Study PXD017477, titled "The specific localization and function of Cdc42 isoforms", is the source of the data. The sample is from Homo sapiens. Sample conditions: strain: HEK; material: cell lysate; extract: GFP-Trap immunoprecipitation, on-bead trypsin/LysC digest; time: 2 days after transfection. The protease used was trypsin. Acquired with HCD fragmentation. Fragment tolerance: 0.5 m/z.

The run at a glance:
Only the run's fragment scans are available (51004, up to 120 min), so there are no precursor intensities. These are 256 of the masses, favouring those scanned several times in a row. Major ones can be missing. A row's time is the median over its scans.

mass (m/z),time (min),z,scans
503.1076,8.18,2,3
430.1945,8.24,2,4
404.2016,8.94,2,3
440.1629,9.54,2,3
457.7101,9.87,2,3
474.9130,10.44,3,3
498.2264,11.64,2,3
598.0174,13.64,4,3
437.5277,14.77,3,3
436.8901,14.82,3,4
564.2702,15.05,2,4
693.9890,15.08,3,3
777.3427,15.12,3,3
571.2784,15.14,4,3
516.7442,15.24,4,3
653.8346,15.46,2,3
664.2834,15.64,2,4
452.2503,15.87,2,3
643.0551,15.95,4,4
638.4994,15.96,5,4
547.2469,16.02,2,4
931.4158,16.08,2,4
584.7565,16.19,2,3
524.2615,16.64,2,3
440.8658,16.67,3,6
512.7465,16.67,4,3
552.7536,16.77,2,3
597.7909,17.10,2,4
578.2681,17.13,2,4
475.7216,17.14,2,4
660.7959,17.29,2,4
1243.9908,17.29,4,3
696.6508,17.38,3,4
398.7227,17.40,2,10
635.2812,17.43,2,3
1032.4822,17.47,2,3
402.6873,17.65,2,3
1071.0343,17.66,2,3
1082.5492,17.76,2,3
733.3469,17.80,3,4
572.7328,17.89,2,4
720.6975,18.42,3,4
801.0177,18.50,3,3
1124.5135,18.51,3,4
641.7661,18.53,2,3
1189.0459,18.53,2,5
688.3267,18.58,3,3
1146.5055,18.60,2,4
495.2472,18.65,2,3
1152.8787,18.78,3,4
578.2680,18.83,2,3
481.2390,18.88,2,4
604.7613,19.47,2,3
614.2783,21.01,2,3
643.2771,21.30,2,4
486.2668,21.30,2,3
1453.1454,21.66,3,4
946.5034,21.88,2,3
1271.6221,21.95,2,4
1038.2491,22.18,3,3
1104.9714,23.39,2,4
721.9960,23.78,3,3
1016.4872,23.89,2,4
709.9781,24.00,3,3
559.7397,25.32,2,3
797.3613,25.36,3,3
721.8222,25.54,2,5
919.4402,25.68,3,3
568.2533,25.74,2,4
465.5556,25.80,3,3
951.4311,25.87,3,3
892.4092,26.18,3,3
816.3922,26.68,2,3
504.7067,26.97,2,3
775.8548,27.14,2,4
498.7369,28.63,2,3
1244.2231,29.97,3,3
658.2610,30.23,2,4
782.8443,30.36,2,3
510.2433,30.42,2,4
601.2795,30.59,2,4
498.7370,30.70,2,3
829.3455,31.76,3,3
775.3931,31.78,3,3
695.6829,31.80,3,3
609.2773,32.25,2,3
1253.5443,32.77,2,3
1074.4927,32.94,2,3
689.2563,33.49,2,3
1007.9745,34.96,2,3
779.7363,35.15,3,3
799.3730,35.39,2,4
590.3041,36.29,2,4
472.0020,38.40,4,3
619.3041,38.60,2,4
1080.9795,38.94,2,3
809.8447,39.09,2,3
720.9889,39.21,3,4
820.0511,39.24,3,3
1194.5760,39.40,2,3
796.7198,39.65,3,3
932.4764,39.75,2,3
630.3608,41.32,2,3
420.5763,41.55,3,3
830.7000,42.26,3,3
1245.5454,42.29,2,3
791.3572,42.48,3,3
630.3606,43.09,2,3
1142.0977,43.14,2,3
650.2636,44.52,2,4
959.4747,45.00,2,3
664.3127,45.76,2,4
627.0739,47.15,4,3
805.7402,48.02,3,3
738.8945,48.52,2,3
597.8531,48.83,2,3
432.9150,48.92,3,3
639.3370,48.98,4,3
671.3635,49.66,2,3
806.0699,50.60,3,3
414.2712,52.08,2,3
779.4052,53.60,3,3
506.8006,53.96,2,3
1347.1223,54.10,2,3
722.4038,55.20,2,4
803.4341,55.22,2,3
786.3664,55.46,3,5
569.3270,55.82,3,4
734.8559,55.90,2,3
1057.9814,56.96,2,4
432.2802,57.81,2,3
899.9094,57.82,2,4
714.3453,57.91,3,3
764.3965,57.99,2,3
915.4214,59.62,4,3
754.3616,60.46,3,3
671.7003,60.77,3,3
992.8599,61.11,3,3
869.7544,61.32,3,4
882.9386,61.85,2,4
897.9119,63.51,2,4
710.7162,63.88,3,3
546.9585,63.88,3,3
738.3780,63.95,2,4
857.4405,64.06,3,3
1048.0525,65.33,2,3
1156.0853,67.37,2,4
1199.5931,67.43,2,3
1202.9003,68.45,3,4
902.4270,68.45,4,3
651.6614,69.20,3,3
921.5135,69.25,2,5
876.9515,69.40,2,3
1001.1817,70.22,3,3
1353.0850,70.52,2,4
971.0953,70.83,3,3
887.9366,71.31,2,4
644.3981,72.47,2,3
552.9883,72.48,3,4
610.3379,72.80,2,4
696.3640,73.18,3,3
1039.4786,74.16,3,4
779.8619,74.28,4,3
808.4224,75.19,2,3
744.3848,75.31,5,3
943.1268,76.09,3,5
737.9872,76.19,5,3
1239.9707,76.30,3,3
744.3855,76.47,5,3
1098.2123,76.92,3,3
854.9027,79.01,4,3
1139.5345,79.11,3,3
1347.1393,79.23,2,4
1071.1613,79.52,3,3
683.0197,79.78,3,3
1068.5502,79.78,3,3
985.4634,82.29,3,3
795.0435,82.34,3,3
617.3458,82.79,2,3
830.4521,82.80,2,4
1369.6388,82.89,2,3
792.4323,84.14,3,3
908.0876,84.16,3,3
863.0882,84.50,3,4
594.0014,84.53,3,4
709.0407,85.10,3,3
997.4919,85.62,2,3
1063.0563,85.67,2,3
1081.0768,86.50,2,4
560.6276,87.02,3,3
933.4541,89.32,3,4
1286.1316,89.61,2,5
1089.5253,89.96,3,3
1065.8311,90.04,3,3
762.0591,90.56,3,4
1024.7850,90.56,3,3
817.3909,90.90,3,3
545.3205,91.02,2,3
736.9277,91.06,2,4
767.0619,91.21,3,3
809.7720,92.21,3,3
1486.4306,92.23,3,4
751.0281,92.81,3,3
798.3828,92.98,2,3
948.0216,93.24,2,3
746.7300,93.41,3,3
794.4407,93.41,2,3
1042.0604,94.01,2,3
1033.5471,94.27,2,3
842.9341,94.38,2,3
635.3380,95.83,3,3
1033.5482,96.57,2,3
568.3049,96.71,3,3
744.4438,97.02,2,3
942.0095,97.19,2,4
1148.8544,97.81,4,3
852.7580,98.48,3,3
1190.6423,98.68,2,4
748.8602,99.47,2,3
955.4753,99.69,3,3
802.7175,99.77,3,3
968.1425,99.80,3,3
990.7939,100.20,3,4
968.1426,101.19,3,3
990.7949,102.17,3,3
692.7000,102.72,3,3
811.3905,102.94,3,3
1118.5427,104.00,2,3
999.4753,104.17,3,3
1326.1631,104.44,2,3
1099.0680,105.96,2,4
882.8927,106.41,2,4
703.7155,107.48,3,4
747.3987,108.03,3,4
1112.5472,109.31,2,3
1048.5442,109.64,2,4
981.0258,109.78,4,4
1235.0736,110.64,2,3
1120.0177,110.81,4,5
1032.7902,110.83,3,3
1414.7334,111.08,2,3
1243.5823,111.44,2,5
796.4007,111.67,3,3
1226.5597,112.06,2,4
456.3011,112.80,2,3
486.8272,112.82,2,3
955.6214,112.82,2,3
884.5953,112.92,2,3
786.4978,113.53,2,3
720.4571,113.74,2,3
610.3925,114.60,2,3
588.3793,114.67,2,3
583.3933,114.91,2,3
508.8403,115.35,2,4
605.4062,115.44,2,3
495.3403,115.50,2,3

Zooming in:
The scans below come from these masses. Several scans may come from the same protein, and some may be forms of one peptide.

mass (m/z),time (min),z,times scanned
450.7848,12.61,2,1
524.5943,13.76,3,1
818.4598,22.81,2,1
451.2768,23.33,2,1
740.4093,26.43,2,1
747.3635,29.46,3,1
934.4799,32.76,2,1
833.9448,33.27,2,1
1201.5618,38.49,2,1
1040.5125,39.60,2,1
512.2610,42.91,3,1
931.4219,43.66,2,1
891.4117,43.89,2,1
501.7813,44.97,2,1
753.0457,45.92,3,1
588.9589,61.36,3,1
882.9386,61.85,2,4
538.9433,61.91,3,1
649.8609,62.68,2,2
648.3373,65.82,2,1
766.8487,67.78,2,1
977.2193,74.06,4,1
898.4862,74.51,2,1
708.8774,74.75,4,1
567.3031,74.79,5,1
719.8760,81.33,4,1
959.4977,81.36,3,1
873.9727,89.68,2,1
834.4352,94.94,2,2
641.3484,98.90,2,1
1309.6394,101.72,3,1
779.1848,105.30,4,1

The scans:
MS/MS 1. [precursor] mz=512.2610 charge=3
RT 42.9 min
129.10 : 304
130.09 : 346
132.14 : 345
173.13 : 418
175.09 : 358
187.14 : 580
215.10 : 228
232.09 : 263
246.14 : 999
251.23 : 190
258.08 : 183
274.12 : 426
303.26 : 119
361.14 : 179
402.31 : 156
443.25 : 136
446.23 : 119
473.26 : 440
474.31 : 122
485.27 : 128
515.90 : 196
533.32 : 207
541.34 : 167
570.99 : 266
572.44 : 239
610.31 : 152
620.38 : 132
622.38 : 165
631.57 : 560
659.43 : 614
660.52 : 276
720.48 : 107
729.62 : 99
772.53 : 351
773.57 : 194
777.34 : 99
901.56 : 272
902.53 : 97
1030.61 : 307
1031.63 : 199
Peptide call: SWCQEELSVAVKR (highly likely)
Source protein: Stalled ribosome sensor GCN1 (GCN1, Q92616)
Interpreted peaks: y1 (175.09); a2 (246.14); b2 (274.12); y2 (303.26); y3 (402.31); y4 (473.26); y4 isotope (474.31); y9(2+) (515.90); y10-H2O(2+) (570.99); y5 (572.44); y11-H2O(2+) (622.38); y11(2+) (631.57); y6 (659.43); y6 isotope (660.52); y7 (772.53); y7 isotope (773.57); y8 (901.56); y8 isotope (902.53); y9 (1030.61); y9 isotope (1031.63)

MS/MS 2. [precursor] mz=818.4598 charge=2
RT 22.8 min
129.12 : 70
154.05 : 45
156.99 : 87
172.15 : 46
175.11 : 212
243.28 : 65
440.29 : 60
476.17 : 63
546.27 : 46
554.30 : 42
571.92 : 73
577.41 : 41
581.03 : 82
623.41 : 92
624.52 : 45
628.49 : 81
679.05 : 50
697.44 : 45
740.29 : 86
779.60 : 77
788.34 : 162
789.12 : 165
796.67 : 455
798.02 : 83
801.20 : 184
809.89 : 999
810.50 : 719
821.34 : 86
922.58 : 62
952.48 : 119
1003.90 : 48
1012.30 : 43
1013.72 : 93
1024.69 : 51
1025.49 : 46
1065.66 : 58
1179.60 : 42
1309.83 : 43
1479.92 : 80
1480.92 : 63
Peptide call: RAVMLLHTHTITSR (almost certain)
Source protein: Stalled ribosome sensor GCN1 (GCN1, Q92616)
Interpreted peaks: a1 (129.12); y1-H2O (156.99); y1 (175.11); b4-H2O (440.29); y4 (476.17); b5-NH3 (554.30); y5 (577.41); b10(2+) or y10-H2O(2+) (581.03); b11-H2O(2+) (628.49); y6-NH3 (697.44); y13(2+) (740.29); parent-H2O(2+) (809.89); b7 (821.34); b8 (922.58); y8 (952.48); y9 (1065.66); y11 (1309.83); y13 (1479.92); y13 isotope (1480.92)

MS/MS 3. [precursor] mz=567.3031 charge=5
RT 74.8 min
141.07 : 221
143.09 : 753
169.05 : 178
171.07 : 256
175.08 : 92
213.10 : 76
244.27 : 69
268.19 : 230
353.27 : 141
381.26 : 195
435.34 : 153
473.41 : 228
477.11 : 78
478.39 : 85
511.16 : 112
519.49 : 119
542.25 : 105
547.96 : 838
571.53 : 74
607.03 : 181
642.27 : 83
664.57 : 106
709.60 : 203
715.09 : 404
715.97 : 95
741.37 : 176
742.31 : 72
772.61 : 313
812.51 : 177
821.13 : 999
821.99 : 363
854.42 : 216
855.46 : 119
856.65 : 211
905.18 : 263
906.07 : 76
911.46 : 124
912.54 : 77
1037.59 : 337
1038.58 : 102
Peptide call: GLMELHMVLPAPDTDEKNGLNLLRR (almost certain)
Source protein: Stalled ribosome sensor GCN1 (GCN1, Q92616)
Interpreted peaks: a2 (143.09); b2 (171.07); y1 (175.08); y12(3+) (477.11); y8(2+) (478.39); y14(3+) (547.96); y15(3+) (571.53); y10(2+) (607.03); y11(2+) (664.57); y12(2+) (715.09); y13(2+) (772.61); y14(2+) (821.13); y15(2+) (856.65); y16(2+) (905.18); b8 (911.46); b8 isotope (912.54)

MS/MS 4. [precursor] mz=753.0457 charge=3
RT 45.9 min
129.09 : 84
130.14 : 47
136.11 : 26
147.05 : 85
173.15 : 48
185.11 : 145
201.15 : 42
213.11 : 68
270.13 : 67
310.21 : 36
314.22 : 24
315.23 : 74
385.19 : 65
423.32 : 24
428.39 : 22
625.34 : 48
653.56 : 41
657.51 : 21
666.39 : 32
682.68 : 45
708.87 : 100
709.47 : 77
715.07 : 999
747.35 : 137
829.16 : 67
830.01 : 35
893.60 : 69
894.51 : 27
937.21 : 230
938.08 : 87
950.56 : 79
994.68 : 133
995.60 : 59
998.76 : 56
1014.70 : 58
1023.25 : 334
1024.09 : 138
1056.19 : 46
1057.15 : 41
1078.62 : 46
Peptide call: DPGDSEELTRFPGLRGPTGQK (highly likely)
Source protein: Uncharacterized protein C1orf198 (C1orf198, Q9H425)
Interpreted peaks: y1-H2O (129.09); y1 (147.05); a2 (185.11); b2 (213.11); b3 (270.13); y3-H2O (314.22); y3-NH3 (315.23); b4 (385.19); y20-H2O(3+) (708.87); y20(3+) (715.07); parent-H2O(3+) (747.35); y15(2+) (829.16); y16(2+) (893.60); y17(2+) (937.21); y18(2+) (994.68); y19(2+) (1023.25); b20(2+) (1056.19)

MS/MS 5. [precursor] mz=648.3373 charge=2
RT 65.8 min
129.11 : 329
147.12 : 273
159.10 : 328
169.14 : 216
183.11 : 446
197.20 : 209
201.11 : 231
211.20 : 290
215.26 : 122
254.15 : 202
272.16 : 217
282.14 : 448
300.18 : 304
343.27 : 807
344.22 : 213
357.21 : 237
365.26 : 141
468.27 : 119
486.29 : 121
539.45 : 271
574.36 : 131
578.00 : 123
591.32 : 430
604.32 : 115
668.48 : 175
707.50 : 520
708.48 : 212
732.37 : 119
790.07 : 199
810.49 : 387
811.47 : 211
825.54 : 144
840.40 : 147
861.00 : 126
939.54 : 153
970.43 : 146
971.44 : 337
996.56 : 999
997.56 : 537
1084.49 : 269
Peptide call: [+42.0106]-ASVGECPAPVPVK (highly likely)
Source protein: ATP synthase F(0) complex subunit f, mitochondrial (ATP5MF, P56134)
Interpreted peaks: y1-H2O (129.11); y1 (147.12); b2-H2O (183.11); b2 (201.11); a3 (272.16); b3-H2O (282.14); b3 (300.18); y3 (343.27); b4 (357.21); b5-H2O (468.27); b5 (486.29); y5 (539.45); y7 (707.50); y7 isotope (708.48); y8 (810.49); y8 isotope (811.47); y9 (939.54); y10 (996.56); y10 isotope (997.56)

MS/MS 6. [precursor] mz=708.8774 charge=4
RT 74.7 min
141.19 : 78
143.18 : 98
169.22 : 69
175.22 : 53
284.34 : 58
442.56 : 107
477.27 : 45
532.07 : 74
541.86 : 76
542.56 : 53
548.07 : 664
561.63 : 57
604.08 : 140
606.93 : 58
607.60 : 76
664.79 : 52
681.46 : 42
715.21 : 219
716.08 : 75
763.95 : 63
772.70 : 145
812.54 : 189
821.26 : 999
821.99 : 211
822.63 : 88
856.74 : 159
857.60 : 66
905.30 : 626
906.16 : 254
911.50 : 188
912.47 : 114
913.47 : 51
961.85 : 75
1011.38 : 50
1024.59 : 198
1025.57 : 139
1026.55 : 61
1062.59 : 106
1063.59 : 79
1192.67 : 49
Same neutral mass as scan 3, at another charge and at about the same time. The peaks in common include that scan's y10(2+), y12(2+), y12(3+), y13(2+), y14(2+), y14(3+), y15(2+) and y16(2+).
Peptide call: GLMELHMVLPAPDTDEKNGLNLLRR (almost certain)
Source protein: Stalled ribosome sensor GCN1 (GCN1, Q92616)
Interpreted peaks: a2 (143.18); y1 (175.22); y12(3+) (477.27); y9(2+) (542.56); y14(3+) (548.07); b10(2+) (561.63); y16(3+) (604.08); y10(2+) (606.93); b6 (681.46); y12(2+) (715.21); y13(2+) (772.70); b7 (812.54); y14(2+) (821.26); y15(2+) (856.74); y16(2+) (905.30); b8 (911.50); b8 isotope (912.47); y17(2+) (961.85); y18(2+) (1011.38); b9 (1024.59); b9 isotope (1025.57); b11 (1192.67)

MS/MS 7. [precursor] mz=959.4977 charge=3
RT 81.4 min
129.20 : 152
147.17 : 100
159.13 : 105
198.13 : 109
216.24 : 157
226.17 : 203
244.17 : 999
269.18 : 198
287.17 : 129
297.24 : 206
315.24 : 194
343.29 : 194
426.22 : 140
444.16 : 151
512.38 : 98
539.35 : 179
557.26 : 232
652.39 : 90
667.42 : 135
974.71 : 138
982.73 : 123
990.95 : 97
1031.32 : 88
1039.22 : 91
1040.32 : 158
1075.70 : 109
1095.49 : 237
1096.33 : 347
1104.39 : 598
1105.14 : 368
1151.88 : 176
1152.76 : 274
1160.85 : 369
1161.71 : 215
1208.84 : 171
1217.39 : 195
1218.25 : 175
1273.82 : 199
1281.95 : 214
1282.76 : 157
Peptide call: AGSVELLGAM[+15.9949]AYCAPKQLSSCLPNIVPK (highly likely)
Source protein: Stalled ribosome sensor GCN1 (GCN1, Q92616)
Interpreted peaks: b2 or y1-H2O (129.20); y1 (147.17); b3-H2O (198.13); b3 (216.24); y2-H2O (226.17); y2 (244.17); a4 (287.17); b4-H2O (297.24); b4 (315.24); y3 (343.29); b5-H2O (426.22); b5 (444.16); b6-H2O (539.35); b6 (557.26); b7-H2O (652.39); y6 (667.42); y19-H2O(2+) (1031.32); y19(2+) or b21-H2O(2+) (1040.32); y20(2+) (1075.70); y21(2+) (1104.39); y11-H2O (1152.76); y22(2+) (1160.85); y23(2+) (1217.39); y24(2+) (1281.95)

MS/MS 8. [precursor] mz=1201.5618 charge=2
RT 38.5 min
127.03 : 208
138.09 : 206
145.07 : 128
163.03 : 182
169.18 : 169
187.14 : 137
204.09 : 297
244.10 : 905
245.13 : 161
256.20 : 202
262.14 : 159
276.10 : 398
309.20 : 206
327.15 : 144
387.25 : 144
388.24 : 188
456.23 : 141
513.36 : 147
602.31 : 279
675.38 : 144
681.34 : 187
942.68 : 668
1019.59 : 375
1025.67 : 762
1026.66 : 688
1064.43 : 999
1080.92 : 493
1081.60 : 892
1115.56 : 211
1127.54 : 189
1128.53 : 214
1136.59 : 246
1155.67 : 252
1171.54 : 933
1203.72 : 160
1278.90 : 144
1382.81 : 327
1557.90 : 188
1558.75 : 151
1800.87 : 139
Peptide call: FQPASAPAEDCISSSTEPKPDPK (highly likely)
Source protein: Cytoskeleton-associated protein 5 (CKAP5, Q14008)
Interpreted peaks: y2 (244.10); b2 (276.10); y4 (456.23); b5-H2O (513.36); b6 (602.31); y6 or b7-H2O (681.34); y21(2+) (1064.43); b22(2+) or y22(2+) (1128.53); y11-NH3 (1155.67); y17 (1800.87)

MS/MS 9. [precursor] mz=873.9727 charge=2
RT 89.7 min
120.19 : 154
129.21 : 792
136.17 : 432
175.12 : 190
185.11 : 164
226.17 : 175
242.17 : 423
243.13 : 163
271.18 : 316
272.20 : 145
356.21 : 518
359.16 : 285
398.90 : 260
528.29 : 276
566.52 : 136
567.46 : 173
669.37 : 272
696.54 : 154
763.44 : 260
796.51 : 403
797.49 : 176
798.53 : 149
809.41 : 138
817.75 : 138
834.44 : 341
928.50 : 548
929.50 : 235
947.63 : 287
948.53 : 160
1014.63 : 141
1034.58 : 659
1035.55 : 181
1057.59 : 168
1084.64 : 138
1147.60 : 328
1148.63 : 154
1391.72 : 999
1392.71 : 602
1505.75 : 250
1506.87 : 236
Peptide call: IKNPFLSLAACVMPSR (highly likely)
Source protein: Stalled ribosome sensor GCN1 (GCN1, Q92616)
Interpreted peaks: imm F (120.19); y1 (175.12); b2 (242.17); b3 (356.21); y3 (359.16); b10(2+) (528.29); y13(2+) or b6-NH3 (696.54); y7 (763.44); y15(2+) (817.75); y8 (834.44); y9 (947.63); y9 isotope (948.53); y10 (1034.58); y10 isotope (1035.55); y11 (1147.60); y11 isotope (1148.63); y13 (1391.72); y13 isotope (1392.71); y14 (1505.75); y14 isotope (1506.87)

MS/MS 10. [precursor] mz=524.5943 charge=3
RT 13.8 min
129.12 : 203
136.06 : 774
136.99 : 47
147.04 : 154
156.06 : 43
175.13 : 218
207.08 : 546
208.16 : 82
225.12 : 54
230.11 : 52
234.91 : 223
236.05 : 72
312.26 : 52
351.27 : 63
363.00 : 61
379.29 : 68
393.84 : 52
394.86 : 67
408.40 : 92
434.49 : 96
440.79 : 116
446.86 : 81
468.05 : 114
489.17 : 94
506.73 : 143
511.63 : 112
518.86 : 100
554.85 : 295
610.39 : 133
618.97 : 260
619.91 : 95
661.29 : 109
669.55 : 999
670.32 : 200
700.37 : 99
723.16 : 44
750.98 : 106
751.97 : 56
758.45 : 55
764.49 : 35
Peptide call: AYTQSSHLSEHRR (almost certain)
Source protein: Zinc finger protein 195 (ZNF195, O14628)
Interpreted peaks: imm Y (136.06); y1 (175.13); a2 (207.08); b2 (234.91); y7(3+) (312.26); y3 (468.05); y8(2+) (511.63); y9(2+) (554.85); y10(2+) (618.97); y11(2+) (669.55); y12(2+) (750.98)

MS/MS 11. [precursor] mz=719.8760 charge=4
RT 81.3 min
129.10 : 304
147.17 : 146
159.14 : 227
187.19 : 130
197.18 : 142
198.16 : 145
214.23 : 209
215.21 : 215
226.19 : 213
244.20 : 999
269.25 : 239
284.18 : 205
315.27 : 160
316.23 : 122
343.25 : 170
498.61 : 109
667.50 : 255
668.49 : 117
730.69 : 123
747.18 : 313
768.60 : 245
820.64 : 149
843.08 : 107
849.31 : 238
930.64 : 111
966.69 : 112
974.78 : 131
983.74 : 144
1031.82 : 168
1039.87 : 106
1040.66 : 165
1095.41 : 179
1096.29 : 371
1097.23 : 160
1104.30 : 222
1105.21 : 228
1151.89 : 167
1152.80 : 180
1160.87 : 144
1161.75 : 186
The same neutral mass as scan 7, at another charge and at about the same time. Recurring here: scan 7's b4, y1, y2, y3, y6, y21(2+) and y22(2+).
Peptide call: AGSVELLGAM[+15.9949]AYCAPKQLSSCLPNIVPK (highly likely)
Source protein: Stalled ribosome sensor GCN1 (GCN1, Q92616)
Interpreted peaks: b2 (129.10); y1 (147.17); b3-H2O (198.16); y2-H2O (226.19); y2 (244.20); b4 (315.27); y3 (343.25); y6 (667.50); y6 isotope (668.49); y18(2+) (966.69); y21(2+) (1104.30); y22(2+) (1160.87)

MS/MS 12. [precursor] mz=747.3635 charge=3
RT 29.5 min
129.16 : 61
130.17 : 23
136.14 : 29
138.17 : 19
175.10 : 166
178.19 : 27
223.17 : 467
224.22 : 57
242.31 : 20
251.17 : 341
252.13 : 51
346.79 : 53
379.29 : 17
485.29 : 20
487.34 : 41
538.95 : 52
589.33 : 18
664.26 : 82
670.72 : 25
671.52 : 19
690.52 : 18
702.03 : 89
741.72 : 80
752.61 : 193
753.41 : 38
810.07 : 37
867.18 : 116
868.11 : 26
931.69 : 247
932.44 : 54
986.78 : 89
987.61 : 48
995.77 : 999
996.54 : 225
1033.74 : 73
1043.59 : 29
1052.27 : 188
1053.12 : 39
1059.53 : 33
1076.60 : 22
Peptide call: HIKENDYYTPTGEFRVDR (almost certain)
Source protein: Dolichyl-diphosphooligosaccharide--protein glycosyltransferase subunit STT3A (STT3A, P46977)
Interpreted peaks: imm Y (136.14); y1 (175.10); a2 (223.17); b2 (251.17); y5(2+) (346.79); b3 (379.29); y9(2+) (538.95); y16(3+) (664.26); y11(2+) (670.72); y17(3+) or b12-NH3(2+) (702.03); y12(2+) (752.61); y13(2+) (810.07); y14(2+) (867.18); y15(2+) (931.69); y16-H2O(2+) or y16-NH3(2+) (986.78); y16(2+) (995.77); b17(2+) (1033.74); y17(2+) (1052.27); y9-NH3 (1059.53); y9 (1076.60)

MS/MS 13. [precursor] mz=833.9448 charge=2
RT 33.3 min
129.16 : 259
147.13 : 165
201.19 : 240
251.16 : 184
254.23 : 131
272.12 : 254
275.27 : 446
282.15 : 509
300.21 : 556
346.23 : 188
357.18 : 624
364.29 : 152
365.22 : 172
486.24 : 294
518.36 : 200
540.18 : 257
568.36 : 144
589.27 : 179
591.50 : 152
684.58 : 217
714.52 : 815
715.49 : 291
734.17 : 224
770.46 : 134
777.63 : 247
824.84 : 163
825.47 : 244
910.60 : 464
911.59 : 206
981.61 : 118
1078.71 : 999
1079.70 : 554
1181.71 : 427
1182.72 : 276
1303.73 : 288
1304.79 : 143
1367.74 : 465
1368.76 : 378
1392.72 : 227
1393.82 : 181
Relative to scan 5, the neutral mass is about 371.21 Da heavier. The peaks in common include that scan's b2, b3, b4, b5 and y1. Moved by the same mass: scan 5's y3 to 714.52 (y6 here), y5 to 910.60 (y8 here), y7 to 1078.71 (y10 here), y8 to 1181.71 (y11 here), y10 to 1367.74 (y13 here).
Peptide call: [+42.0106]-ASVGECPAPVPVKDKK (highly likely)
Source protein: ATP synthase F(0) complex subunit f, mitochondrial (ATP5MF, P56134)
Interpreted peaks: y1-H2O (129.16); y1 (147.13); b2 (201.19); a3 (272.12); y2 (275.27); b3-H2O (282.15); b3 (300.21); b4 (357.18); b5 (486.24); y4 (518.36); y10(2+) (540.18); b6 (589.27); y11(2+) (591.50); y13(2+) (684.58); y6 (714.52); y6 isotope (715.49); y14(2+) (734.17); y15(2+) (777.63); parent-H2O(2+) (824.84); y8 (910.60); y8 isotope (911.59); y9 (981.61); y10 (1078.71); y10 isotope (1079.70); y11 (1181.71); y11 isotope (1182.72); y13 (1367.74); y13 isotope (1368.76); b14 (1392.72); b14 isotope (1393.82)

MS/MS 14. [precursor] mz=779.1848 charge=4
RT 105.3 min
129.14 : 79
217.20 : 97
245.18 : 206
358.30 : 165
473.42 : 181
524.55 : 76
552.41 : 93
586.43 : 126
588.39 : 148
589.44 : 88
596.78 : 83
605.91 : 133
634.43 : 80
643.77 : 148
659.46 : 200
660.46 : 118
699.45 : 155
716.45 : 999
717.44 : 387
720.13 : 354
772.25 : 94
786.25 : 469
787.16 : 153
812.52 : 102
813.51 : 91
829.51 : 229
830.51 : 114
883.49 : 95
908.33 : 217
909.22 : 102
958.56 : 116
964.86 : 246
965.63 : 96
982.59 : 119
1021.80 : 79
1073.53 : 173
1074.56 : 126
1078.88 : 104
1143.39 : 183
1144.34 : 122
Peptide call: HSDVLFLAVKPHIIPFILDEIGADVQAR (almost certain)
Source protein: Pyrroline-5-carboxylate reductase 2 (PYCR2, Q96C36)
Interpreted peaks: y4 (473.42); b14(3+) (524.55); b5 (552.41); y5 (588.39); b16(3+) (605.91); b17(3+) (643.77); y6 (659.46); b6 (699.45); y7 (716.45); y7 isotope (717.44); b14(2+) (786.25); b7 (812.52); y8 (829.51); y8 isotope (830.51); b8 (883.49); b16(2+) (908.33); y9 (958.56); b17(2+) (964.86); b9 (982.59); y10 (1073.53); y10 isotope (1074.56); b19(2+) (1078.88); b20(2+) (1143.39)

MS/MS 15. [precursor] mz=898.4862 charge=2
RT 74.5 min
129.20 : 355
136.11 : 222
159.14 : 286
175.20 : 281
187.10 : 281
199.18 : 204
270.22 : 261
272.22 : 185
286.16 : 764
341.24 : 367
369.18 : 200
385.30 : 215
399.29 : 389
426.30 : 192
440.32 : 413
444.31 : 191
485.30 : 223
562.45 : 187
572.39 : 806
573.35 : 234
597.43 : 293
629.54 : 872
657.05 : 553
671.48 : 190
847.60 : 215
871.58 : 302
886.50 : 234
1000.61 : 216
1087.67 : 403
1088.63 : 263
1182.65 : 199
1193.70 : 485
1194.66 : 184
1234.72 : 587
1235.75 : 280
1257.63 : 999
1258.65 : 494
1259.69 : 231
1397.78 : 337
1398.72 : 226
Peptide call: DAVLYFSESLVPTARK (almost certain)
Source protein: Stalled ribosome sensor GCN1 (GCN1, Q92616)
Interpreted peaks: y1-H2O (129.20); imm Y (136.11); a2 (159.14); b2 (187.10); b3 (286.16); b4 (399.29); b5 (562.45); y5 (572.39); y5 isotope (573.35); y6 (671.48); y8 (871.58); y9 (1000.61); y10 (1087.67); y10 isotope (1088.63); y11 (1234.72); y11 isotope (1235.75); y12 (1397.78); y12 isotope (1398.72)

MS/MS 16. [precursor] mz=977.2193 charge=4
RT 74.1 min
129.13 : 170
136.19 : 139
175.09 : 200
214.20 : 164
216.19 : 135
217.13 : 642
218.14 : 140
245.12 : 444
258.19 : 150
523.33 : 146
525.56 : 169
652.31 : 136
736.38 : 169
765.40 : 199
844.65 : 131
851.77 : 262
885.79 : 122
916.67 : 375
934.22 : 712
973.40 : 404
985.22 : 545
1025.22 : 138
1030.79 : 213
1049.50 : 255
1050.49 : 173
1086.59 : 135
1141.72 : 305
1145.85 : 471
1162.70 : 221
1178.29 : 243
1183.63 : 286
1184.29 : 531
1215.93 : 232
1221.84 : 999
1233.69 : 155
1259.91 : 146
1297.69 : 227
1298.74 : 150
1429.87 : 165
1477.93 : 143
Peptide call: M[+15.9949]LLDSEQHPCQLKD[-18.0106]NVCSPGGATIHALHFLESGGFR (less likely); or M[+15.9949]LLDSEQHPCQLKDNVCS[-18.0106]PGGATIHALHFLESGGFR (less likely); or M[+15.9949]LLD[-18.0106]SEQHPCQLKDNVCSPGGATIHALHFLESGGFR (less likely); or M[+15.9949]LLDSE[-18.0106]QHPCQLKDNVCSPGGATIHALHFLESGGFR (less likely)
The fragments leave the site open.
Source protein: Pyrroline-5-carboxylate reductase 2 (PYCR2, Q96C36), if the peptide is right
Interpreted peaks, assuming the first: y1 (175.09); b4(2+) (245.12); y5 (523.33); y9(2+) or b9-H2O(2+) (525.56); y6 (652.31); y7 (765.40); y17(2+) or b25-H2O(3+) (885.79); y18(2+) (934.22); y29(3+) (1025.22); y9 (1049.50); y10 (1162.70); y33(3+) (1178.29); y23(2+) (1184.29); y34(3+) (1215.93); y11 (1233.69)

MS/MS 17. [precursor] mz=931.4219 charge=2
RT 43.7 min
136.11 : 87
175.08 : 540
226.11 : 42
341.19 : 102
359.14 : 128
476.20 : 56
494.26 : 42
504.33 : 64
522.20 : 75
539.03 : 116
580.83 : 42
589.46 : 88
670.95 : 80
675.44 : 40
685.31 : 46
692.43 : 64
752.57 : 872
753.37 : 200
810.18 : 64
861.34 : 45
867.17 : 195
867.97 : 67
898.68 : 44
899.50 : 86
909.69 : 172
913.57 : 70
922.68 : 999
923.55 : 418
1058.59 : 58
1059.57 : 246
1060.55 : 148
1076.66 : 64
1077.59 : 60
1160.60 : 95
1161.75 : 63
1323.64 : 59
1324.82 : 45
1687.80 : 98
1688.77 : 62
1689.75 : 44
Against scan 12, this peptide measures about 378.24 Da lighter. Recurring here: scan 12's y1, y9, y9(2+), y11(2+), y12(2+), y13(2+) and y14(2+).
Peptide call: ENDYYTPTGEFRVDR (almost certain)
Source protein: Dolichyl-diphosphooligosaccharide--protein glycosyltransferase subunit STT3A (STT3A, P46977)
Interpreted peaks: imm Y (136.11); y1 (175.08); b2-H2O (226.11); b3-H2O (341.19); b3 (359.14); a4 (494.26); b4-H2O (504.33); b4 (522.20); y9(2+) (539.03); y10(2+) (589.46); y11(2+) (670.95); y5-NH3 (675.44); b5 (685.31); y5 (692.43); y12(2+) (752.57); y13(2+) (810.18); y7-NH3 (861.34); y14(2+) (867.17); parent-H2O(2+) (922.68); y9-H2O (1058.59); y9-NH3 (1059.57); y9-NH3 isotope (1060.55); y9 (1076.66); y10-NH3 (1160.60); y10-NH3 isotope (1161.75); y11-NH3 (1323.64); y11-NH3 isotope (1324.82); b14 (1687.80); b14 isotope (1688.77)

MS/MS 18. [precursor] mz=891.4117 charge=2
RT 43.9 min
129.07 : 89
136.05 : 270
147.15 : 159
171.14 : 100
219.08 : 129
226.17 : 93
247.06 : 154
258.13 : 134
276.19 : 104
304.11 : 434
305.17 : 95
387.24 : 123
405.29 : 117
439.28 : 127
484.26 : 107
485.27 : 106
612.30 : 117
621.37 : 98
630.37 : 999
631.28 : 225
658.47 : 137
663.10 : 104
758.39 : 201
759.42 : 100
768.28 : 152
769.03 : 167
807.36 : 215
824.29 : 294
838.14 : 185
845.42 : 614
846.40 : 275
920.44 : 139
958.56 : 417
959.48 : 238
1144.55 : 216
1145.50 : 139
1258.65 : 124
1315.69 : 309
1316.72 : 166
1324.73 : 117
Peptide call: DMGYGNWISKPQEEK (almost certain)
Source protein: Double-stranded RNA-specific adenosine deaminase (ADAR, P55265)
Interpreted peaks: y1-H2O (129.07); imm Y (136.05); y1 (147.15); a2 (219.08); b2 (247.06); y2-H2O (258.13); y2 (276.19); b3 (304.11); y3-H2O (387.24); y3 (405.29); y5-H2O (612.30); y5 (630.37); y5 isotope (631.28); y11(2+) (658.47); y6 (758.39); y6 isotope (759.42); y13(2+) (768.28); b7-NH3 (807.36); b7 (824.29); y7 (845.42); y7 isotope (846.40); b8-NH3 (920.44); y8 (958.56); y8 isotope (959.48); y9 (1144.55); y9 isotope (1145.50); y10 (1258.65); y11 (1315.69); y11 isotope (1316.72)

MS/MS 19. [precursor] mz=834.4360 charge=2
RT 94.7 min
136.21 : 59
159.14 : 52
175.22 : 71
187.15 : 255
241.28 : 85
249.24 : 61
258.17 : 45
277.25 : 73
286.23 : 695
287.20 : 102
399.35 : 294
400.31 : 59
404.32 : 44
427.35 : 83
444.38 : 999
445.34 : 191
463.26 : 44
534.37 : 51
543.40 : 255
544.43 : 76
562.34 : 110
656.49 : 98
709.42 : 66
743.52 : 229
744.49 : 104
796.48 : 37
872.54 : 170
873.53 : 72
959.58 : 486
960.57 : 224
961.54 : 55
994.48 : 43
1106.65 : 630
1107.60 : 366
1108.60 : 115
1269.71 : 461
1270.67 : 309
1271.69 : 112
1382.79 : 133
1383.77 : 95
Relative to scan 15, this peptide measures about 128.10 Da lighter. Shared peaks include scan 15's b2, b3, b4 and b5. Shifted by that mass: scan 15's y5 to 444.38 (y4 here), y6 to 543.40 (y5 here), y8 to 743.52 (y7 here), y9 to 872.54 (y8 here), y10 to 959.58 (y9 here).
Peptide call: DAVLYFSESLVPTAR (almost certain)
Source protein: Stalled ribosome sensor GCN1 (GCN1, Q92616)
Interpreted peaks: imm Y (136.21); a2 (159.14); y1 (175.22); b2 (187.15); a3 (258.17); b3 (286.23); b4 (399.35); b4 isotope (400.31); y4-NH3 (427.35); y4 (444.38); y4 isotope (445.34); a5 (534.37); y5 (543.40); b5 (562.34); y6 (656.49); b6 (709.42); y7 (743.52); y7 isotope (744.49); b7 (796.48); y8 (872.54); y8 isotope (873.53); y9 (959.58); y9 isotope (960.57); b9-H2O (994.48); y10 (1106.65); y10 isotope (1107.60); y11 (1269.71); y11 isotope (1270.67); y12 (1382.79); y12 isotope (1383.77)

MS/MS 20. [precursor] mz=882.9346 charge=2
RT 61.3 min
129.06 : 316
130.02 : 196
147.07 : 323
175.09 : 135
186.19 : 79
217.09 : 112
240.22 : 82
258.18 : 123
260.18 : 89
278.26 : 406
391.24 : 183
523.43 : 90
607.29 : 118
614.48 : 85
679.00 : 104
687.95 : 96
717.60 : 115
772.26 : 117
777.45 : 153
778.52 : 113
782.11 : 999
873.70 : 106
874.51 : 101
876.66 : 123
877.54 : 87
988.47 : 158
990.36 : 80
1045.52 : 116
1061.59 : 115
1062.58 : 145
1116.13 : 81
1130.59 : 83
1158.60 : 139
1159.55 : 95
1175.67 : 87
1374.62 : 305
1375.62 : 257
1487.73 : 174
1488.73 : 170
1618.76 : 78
Peptide call: SDERQGVCIGLSEIMK (highly likely)
Source protein: Stalled ribosome sensor GCN1 (GCN1, Q92616)
Interpreted peaks: y1-H2O (129.06); y1 (147.07); a2 (175.09); b2-NH3 (186.19); y2-H2O (260.18); y2 (278.26); y3 (391.24); b10(2+) (523.43); y5 (607.29); b13(2+) (687.95); y13(2+) (717.60); b7 (772.26); y7 (777.45); y14(2+) (782.11); parent-H2O(2+) (873.70); b9 (988.47); b10 (1045.52); a11 (1130.59); b11 (1158.60); b11 isotope (1159.55); b13 (1374.62); b13 isotope (1375.62); b14 (1487.73); b14 isotope (1488.73); b15 (1618.76)

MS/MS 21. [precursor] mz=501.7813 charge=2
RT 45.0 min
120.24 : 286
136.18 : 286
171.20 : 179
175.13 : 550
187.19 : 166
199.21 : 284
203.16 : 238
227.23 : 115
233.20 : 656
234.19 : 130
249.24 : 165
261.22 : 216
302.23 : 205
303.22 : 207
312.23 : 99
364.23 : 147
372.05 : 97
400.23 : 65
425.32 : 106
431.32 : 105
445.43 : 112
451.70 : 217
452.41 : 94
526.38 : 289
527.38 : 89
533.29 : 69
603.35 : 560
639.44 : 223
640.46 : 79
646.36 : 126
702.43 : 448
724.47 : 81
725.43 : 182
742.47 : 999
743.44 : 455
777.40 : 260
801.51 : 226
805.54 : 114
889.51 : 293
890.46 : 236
Peptide call: LFCLTLHR (highly likely)
Source protein: Stalled ribosome sensor GCN1 (GCN1, Q92616)
Interpreted peaks: imm F (120.24); y1 (175.13); a2 (233.20); b2 (261.22); y2 (312.23); b3 (364.23); y6(2+) (372.05); y3 (425.32); y7(2+) (445.43); y4 (526.38); y4 isotope (527.38); y5 (639.44); y5 isotope (640.46); y6-H2O (724.47); y6-NH3 (725.43); y6 (742.47); y6 isotope (743.44); y7 (889.51)

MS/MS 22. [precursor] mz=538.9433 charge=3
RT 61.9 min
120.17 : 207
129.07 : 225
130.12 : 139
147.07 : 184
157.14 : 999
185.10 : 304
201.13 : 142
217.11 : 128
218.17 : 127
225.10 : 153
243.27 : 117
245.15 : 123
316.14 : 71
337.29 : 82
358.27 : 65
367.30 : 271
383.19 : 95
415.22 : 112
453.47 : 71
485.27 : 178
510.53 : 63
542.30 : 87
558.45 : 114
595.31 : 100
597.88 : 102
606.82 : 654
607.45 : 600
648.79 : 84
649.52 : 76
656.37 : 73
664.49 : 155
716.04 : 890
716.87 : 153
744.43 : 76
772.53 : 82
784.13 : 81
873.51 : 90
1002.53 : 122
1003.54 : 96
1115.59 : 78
Peptide call: ALCDPLEEVREAAAK (highly likely)
Source protein: Stalled ribosome sensor GCN1 (GCN1, Q92616)
Interpreted peaks: y1-H2O (129.07); y1 (147.07); a2 (157.14); b2 (185.10); y2-NH3 (201.13); y5(2+) (245.15); y10(2+) (558.45); b6-H2O (595.31); y11-H2O(2+) (597.88); y11(2+) (606.82); y12(2+) (664.49); y13(2+) (716.04); y7 (744.43); y14(2+) (772.53); y8 (873.51); y9 (1002.53); y9 isotope (1003.54); y10 (1115.59)

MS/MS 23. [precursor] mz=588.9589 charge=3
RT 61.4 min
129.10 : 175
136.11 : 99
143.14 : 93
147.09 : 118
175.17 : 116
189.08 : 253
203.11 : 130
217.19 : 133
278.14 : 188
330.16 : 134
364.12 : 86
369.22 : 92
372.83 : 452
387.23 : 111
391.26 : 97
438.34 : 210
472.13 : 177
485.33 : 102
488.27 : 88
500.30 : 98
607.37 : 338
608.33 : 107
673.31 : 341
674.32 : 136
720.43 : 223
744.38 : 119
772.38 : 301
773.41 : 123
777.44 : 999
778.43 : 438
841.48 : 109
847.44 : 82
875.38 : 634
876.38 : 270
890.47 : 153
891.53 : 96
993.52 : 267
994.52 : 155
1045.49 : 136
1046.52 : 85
Same neutral mass as scan 20, in a different charge state and at about the same time. The peaks in common include that scan's b7, b10, y1, y2, y3, y5 and y7.
Peptide call: SDERQGVCIGLSEIMK (highly likely)
Source protein: Stalled ribosome sensor GCN1 (GCN1, Q92616)
Interpreted peaks: y1-H2O (129.10); y1 (147.09); a2 (175.17); b2 (203.11); y2 (278.14); y3 (391.26); b8(2+) (438.34); b4 (488.27); y5 (607.37); y5 isotope (608.33); b6 (673.31); b6 isotope (674.32); y6 (720.43); b14(2+) or a7 (744.38); b7 (772.38); b7 isotope (773.41); y7 (777.44); y7 isotope (778.43); b8 (875.38); b8 isotope (876.38); y8 (890.47); y8 isotope (891.53); y9 (993.52); y9 isotope (994.52); b10 (1045.49); b10 isotope (1046.52)

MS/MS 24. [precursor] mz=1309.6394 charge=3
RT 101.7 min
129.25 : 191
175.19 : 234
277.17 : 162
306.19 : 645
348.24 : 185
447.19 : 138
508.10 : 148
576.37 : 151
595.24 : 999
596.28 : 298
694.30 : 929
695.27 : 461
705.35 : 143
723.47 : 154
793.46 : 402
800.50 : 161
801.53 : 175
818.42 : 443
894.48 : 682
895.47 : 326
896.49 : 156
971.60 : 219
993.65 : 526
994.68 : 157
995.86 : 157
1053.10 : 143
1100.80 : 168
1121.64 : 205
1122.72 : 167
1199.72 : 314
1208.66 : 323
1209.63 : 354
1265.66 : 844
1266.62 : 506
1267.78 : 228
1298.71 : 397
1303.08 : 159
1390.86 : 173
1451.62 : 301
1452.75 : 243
Peptide call: LYAVEKNPNAVVTLENWQFEEWGSQVTVVSSDMR as its M+1 isotope (more likely than not)
Source protein: Protein arginine N-methyltransferase 5 (PRMT5, O14744), if the peptide is right
Interpreted peaks: y1 (175.19); b2 (277.17); y2 (306.19); b3 (348.24); b4 (447.19); y4 (508.10); b5 (576.37); y5 (595.24); y5 isotope (596.28); y6 (694.30); y6 isotope (695.27); y7 (793.46); b7-H2O (800.50); b7-NH3 (801.53); b7 (818.42); y8 (894.48); y8 isotope (895.47); b17(2+) (971.60); y10 (1121.64); y10 isotope (1122.72); b11 (1199.72); y11 (1208.66); y12 (1265.66); y12 isotope (1266.62); b12 (1298.71); y13 (1451.62); y13 isotope (1452.75)

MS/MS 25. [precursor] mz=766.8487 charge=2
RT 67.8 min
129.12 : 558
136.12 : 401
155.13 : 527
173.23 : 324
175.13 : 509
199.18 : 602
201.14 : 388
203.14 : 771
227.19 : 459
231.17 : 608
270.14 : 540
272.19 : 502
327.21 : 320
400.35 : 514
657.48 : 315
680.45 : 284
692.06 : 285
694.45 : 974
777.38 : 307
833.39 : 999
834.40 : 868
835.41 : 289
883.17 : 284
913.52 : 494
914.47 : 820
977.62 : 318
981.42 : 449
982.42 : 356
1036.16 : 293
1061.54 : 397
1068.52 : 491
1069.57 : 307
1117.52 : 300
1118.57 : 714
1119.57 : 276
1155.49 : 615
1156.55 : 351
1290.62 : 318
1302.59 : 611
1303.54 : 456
Peptide call: VMFSSFGQIEECR (highly likely)
Source protein: CUGBP Elav-like family member 1 (CELF1, Q92879)
Interpreted peaks: y1 (175.13); a2 (203.14); b2 (231.17); y6 (777.38); y7 (834.40); y7 isotope (835.41); y8 (981.42); y8 isotope (982.42); y9 (1068.52); y9 isotope (1069.57); y10 (1155.49); y10 isotope (1156.55); y11 (1302.59); y11 isotope (1303.54)

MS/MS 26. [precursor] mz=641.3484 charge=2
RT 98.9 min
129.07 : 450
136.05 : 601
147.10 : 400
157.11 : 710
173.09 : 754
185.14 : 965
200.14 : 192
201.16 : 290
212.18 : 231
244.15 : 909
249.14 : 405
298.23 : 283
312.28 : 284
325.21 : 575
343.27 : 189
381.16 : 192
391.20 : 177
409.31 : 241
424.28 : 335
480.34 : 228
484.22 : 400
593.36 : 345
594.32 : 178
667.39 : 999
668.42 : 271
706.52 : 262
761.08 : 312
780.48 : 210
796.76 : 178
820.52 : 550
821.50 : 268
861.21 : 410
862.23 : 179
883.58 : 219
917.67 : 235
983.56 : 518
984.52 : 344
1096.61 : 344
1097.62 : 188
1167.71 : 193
Against scan 7, the neutral mass is about 1594.79 Da lighter. The peaks in common include scan 7's y1, y2, y3 and y6.
Peptide call: [-17.0265]-QLSSCLPNIVPK (highly likely)
Source protein: Stalled ribosome sensor GCN1 (GCN1, Q92616)
Interpreted peaks: y1-H2O (129.07); y1 (147.10); y2 (244.15); b3 (312.28); y3-H2O (325.21); y3 (343.27); b4-H2O (381.16); y7(2+) (391.20); b5-H2O (484.22); y6 (667.39); y6 isotope (668.42); y7 (780.48); y8 (883.58)

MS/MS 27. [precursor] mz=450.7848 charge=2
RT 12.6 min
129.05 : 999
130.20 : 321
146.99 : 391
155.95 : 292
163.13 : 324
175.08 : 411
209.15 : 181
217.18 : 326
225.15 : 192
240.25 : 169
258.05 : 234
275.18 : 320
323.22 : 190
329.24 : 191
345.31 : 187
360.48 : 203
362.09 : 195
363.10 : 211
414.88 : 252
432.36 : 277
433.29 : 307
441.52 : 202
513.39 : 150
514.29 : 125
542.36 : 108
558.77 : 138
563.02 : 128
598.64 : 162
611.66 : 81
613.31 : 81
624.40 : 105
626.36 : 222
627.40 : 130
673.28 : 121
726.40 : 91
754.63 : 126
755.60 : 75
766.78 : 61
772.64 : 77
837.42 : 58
Peptide call: KVERLQK (about even); or QKKQLQK (less likely)
More than one sequence is compatible with the scan.
Source protein: Coiled-coil domain-containing protein 170 (CCDC170, Q8IYT3), if the peptide is right
Interpreted peaks, assuming the first: y1-H2O (129.05); y1 (146.99); y2-NH3 (258.05); y2 (275.18); a3 (329.24); b4 (513.39); b5 (626.36); y5 (673.28); y6 (772.64)

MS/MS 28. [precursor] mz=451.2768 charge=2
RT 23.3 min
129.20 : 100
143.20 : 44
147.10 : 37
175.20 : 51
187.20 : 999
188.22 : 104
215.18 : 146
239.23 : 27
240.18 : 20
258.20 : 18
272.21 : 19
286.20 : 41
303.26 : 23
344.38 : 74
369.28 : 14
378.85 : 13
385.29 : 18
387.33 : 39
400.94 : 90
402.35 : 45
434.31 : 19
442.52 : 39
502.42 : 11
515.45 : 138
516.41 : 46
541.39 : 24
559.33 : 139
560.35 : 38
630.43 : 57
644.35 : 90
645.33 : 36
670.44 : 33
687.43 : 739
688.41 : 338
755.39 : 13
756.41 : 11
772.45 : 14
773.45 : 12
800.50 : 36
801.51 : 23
Peptide call: TLGDLVRK (almost certain)
Source protein: Stalled ribosome sensor GCN1 (GCN1, Q92616)
Interpreted peaks: y1-H2O (129.20); y1 (147.10); a2 (187.20); b2 (215.18); b3 (272.21); y2-NH3 (286.20); y2 (303.26); y6(2+) (344.38); b4 (387.33); y7(2+) (400.94); y3 (402.35); parent-H2O(2+) (442.52); y4 (515.45); y4 isotope (516.41); y5 (630.43); y6-NH3 (670.44); y6 (687.43); y6 isotope (688.41); y7 (800.50); y7 isotope (801.51)

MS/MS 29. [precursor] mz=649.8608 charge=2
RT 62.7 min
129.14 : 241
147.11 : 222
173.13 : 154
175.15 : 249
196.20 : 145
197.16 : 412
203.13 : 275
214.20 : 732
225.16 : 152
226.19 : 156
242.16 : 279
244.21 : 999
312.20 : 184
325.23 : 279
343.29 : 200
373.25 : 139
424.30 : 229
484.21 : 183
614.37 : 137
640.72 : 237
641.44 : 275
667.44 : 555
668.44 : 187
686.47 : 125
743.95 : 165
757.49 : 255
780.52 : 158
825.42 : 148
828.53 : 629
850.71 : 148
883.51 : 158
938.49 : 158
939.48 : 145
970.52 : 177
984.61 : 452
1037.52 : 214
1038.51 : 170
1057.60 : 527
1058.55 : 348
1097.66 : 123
Compared with scan 26, this peptide measures about 17.02 Da heavier. Shared peaks include scan 26's y1, y2, y3, y6, y7 and y8.
Peptide call: QLSSCLPNIVPK (highly likely)
Source protein: Stalled ribosome sensor GCN1 (GCN1, Q92616)
Interpreted peaks: y1-H2O (129.14); y1 (147.11); a2 (214.20); b2-NH3 (225.16); y2-H2O (226.19); b2 (242.16); y2 (244.21); b3-NH3 (312.20); y3-H2O (325.23); y3 (343.29); b6-H2O (614.37); parent-H2O(2+) (640.72); y6 (667.44); y6 isotope (668.44); y7 (780.52); b8-H2O (825.42); y8 (883.51); b9-H2O (938.49); y9 (970.52); b10-H2O (1037.52); y10 (1057.60); y10 isotope (1058.55)

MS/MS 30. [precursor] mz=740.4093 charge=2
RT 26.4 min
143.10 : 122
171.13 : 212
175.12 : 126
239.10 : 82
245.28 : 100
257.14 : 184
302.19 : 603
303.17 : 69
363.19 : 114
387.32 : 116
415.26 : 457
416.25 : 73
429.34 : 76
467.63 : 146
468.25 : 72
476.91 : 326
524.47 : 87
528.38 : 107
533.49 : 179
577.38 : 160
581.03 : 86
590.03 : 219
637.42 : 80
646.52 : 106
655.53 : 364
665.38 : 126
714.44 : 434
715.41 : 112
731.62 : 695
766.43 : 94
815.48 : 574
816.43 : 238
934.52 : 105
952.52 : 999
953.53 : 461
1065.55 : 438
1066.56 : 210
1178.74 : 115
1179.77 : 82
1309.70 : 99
Against scan 2, this peptide measures about 156.10 Da lighter. Shared peaks include scan 2's y1, y5, y8, y9 and y11. Shifted by that mass: that scan's b7 to 665.38 (b6 here), b8 to 766.43 (b7 here).
Peptide call: AVMLLHTHTITSR (almost certain)
Source protein: Stalled ribosome sensor GCN1 (GCN1, Q92616)
Interpreted peaks: a2 (143.10); b2 (171.13); y1 (175.12); b3 (302.19); y3 (363.19); a4 (387.32); b4 (415.26); b4 isotope (416.25); y8(2+) (476.91); y9-H2O(2+) (524.47); b5 (528.38); y9(2+) (533.49); y5 (577.38); y10-H2O(2+) (581.03); y10(2+) (590.03); a6 (637.42); y11-H2O(2+) (646.52); y11(2+) (655.53); b6 (665.38); y6 (714.44); y6 isotope (715.41); parent-H2O(2+) (731.62); b7 (766.43); y7 (815.48); y7 isotope (816.43); y8-H2O (934.52); y8 (952.52); y8 isotope (953.53); y9 (1065.55); y9 isotope (1066.56); y10 (1178.74); y10 isotope (1179.77); y11 (1309.70)

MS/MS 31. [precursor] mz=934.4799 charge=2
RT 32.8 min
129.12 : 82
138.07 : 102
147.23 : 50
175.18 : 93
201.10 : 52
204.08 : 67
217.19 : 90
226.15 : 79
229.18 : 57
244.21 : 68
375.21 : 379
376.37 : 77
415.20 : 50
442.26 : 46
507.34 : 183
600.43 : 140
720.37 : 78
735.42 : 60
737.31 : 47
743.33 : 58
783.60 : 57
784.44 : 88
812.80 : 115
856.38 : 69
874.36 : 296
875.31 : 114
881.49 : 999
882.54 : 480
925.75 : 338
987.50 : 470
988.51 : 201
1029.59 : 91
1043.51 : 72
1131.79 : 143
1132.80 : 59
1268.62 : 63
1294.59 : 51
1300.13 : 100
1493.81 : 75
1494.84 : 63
Peptide call: MLNTNYHLPPSPKPMK (almost certain)
Source protein: ATP synthase F(0) complex subunit 8 (MT-ATP8, P03928)
Interpreted peaks: y1-H2O (129.12); y1 (147.23); a2 (217.19); y3 (375.21); y3 isotope (376.37); b4-H2O (442.26); y5 (600.43); b6-NH3 (720.37); b6 (737.31); y7 (784.44); y14(2+) (812.80); b7-H2O (856.38); b7 (874.36); b7 isotope (875.31); y8 (881.49); y8 isotope (882.54); parent-H2O(2+) (925.75); b8 (987.50); b8 isotope (988.51); y10 (1131.79); y10 isotope (1132.80); b11 (1268.62); y11 (1294.59); b13 (1493.81); b13 isotope (1494.84)

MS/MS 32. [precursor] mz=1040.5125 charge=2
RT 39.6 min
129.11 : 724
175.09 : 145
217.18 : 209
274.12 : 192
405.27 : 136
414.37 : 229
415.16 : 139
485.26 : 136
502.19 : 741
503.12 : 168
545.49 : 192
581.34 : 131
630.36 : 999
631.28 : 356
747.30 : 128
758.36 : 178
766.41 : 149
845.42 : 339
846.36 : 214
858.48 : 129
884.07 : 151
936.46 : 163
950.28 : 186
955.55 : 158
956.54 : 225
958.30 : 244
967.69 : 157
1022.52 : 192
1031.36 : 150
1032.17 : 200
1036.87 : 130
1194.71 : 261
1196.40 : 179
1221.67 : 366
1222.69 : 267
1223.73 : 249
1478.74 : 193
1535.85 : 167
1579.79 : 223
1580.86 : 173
Relative to scan 18, the neutral mass is about 298.20 Da heavier. Recurring here: that scan's y3, y5, y6, y7 and y8. Shifted by that mass: scan 18's b2 to 545.49 (b5 here).
Peptide call: GLKDMGYGNWISKPQEEK (almost certain)
Source protein: Double-stranded RNA-specific adenosine deaminase (ADAR, P55265)
Interpreted peaks: y1-H2O (129.11); y3 (405.27); b4 (414.37); b5 (545.49); y5 (630.36); y5 isotope (631.28); b7-H2O (747.30); y6 (758.36); y7 (845.42); y7 isotope (846.36); b9 (936.46); y16(2+) (955.55); y8 (958.30); b17(2+) (967.69); parent-H2O(2+) (1031.36); y12 (1478.74); y13 (1535.85)

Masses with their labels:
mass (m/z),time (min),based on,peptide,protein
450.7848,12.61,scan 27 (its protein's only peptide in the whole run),KVERLQK (uncertain),"CCDC170, if the peptide is right (rests on one peptide)"
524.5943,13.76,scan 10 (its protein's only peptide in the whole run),AYTQSSHLSEHRR,ZNF195 (rests on one peptide)
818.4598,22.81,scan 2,RAVMLLHTHTITSR,GCN1
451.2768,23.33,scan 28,TLGDLVRK,GCN1
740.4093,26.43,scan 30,AVMLLHTHTITSR,GCN1
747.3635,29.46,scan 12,HIKENDYYTPTGEFRVDR,STT3A
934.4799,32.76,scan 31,MLNTNYHLPPSPKPMK,MT-ATP8
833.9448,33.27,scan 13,[+42.0106]-ASVGECPAPVPVKDKK,ATP5MF
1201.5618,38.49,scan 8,FQPASAPAEDCISSSTEPKPDPK,CKAP5
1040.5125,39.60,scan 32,GLKDMGYGNWISKPQEEK,ADAR
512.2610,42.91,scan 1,SWCQEELSVAVKR,GCN1
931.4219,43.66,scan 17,ENDYYTPTGEFRVDR,STT3A
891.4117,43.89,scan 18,DMGYGNWISKPQEEK,ADAR
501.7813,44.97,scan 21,LFCLTLHR,GCN1
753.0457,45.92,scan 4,DPGDSEELTRFPGLRGPTGQK,C1orf198
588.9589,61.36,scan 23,SDERQGVCIGLSEIMK,GCN1
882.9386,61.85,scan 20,SDERQGVCIGLSEIMK,GCN1
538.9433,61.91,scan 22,ALCDPLEEVREAAAK,GCN1
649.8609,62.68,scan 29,QLSSCLPNIVPK,GCN1
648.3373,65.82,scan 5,[+42.0106]-ASVGECPAPVPVK,ATP5MF
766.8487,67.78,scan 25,VMFSSFGQIEECR,CELF1
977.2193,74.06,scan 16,M[+15.9949]LLDSEQHPCQLKD[-18.0106]NVCSPGGATIHALHFLESGGFR (only a guess),"PYCR2, if the peptide is right"
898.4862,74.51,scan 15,DAVLYFSESLVPTARK,GCN1
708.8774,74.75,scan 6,GLMELHMVLPAPDTDEKNGLNLLRR,GCN1
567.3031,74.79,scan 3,GLMELHMVLPAPDTDEKNGLNLLRR,GCN1
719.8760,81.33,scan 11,AGSVELLGAM[+15.9949]AYCAPKQLSSCLPNIVPK,GCN1
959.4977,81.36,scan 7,AGSVELLGAM[+15.9949]AYCAPKQLSSCLPNIVPK,GCN1
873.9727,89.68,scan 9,IKNPFLSLAACVMPSR,GCN1
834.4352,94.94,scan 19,DAVLYFSESLVPTAR,GCN1
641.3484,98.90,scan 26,[-17.0265]-QLSSCLPNIVPK,GCN1
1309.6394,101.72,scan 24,LYAVEKNPNAVVTLENWQFEEWGSQVTVVSSDMR as its M+1 isotope (uncertain),"PRMT5, if the peptide is right"
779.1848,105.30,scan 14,HSDVLFLAVKPHIIPFILDEIGADVQAR,PYCR2

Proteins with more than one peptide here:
- Scans 1, 2, 3, 6, 7, 9, 11, 15, 19, 20, 21, 22, 23, 26, 28, 29 and 30: 13 peptides of Stalled ribosome sensor GCN1 (GCN1, Q92616). These scans cover residues 53-60, 897-912, 937-962, 1105-1129, 1515-1542, 1948-1955, 1977-1992 and 1997-2027 of its 2671 residues.
- Scans 5 and 13: 2 peptides of ATP synthase F(0) complex subunit f, mitochondrial (ATP5MF, P56134). These scans cover residues 2-17 of its 94 residues.
- Scans 12 and 17: 2 peptides of Dolichyl-diphosphooligosaccharide--protein glycosyltransferase subunit STT3A (STT3A, P46977). These scans cover residues 611-628 of its 705 residues.
- Scans 18 and 32: 2 peptides of Double-stranded RNA-specific adenosine deaminase (ADAR, P55265). These scans cover residues 1202-1219 of its 1226 residues.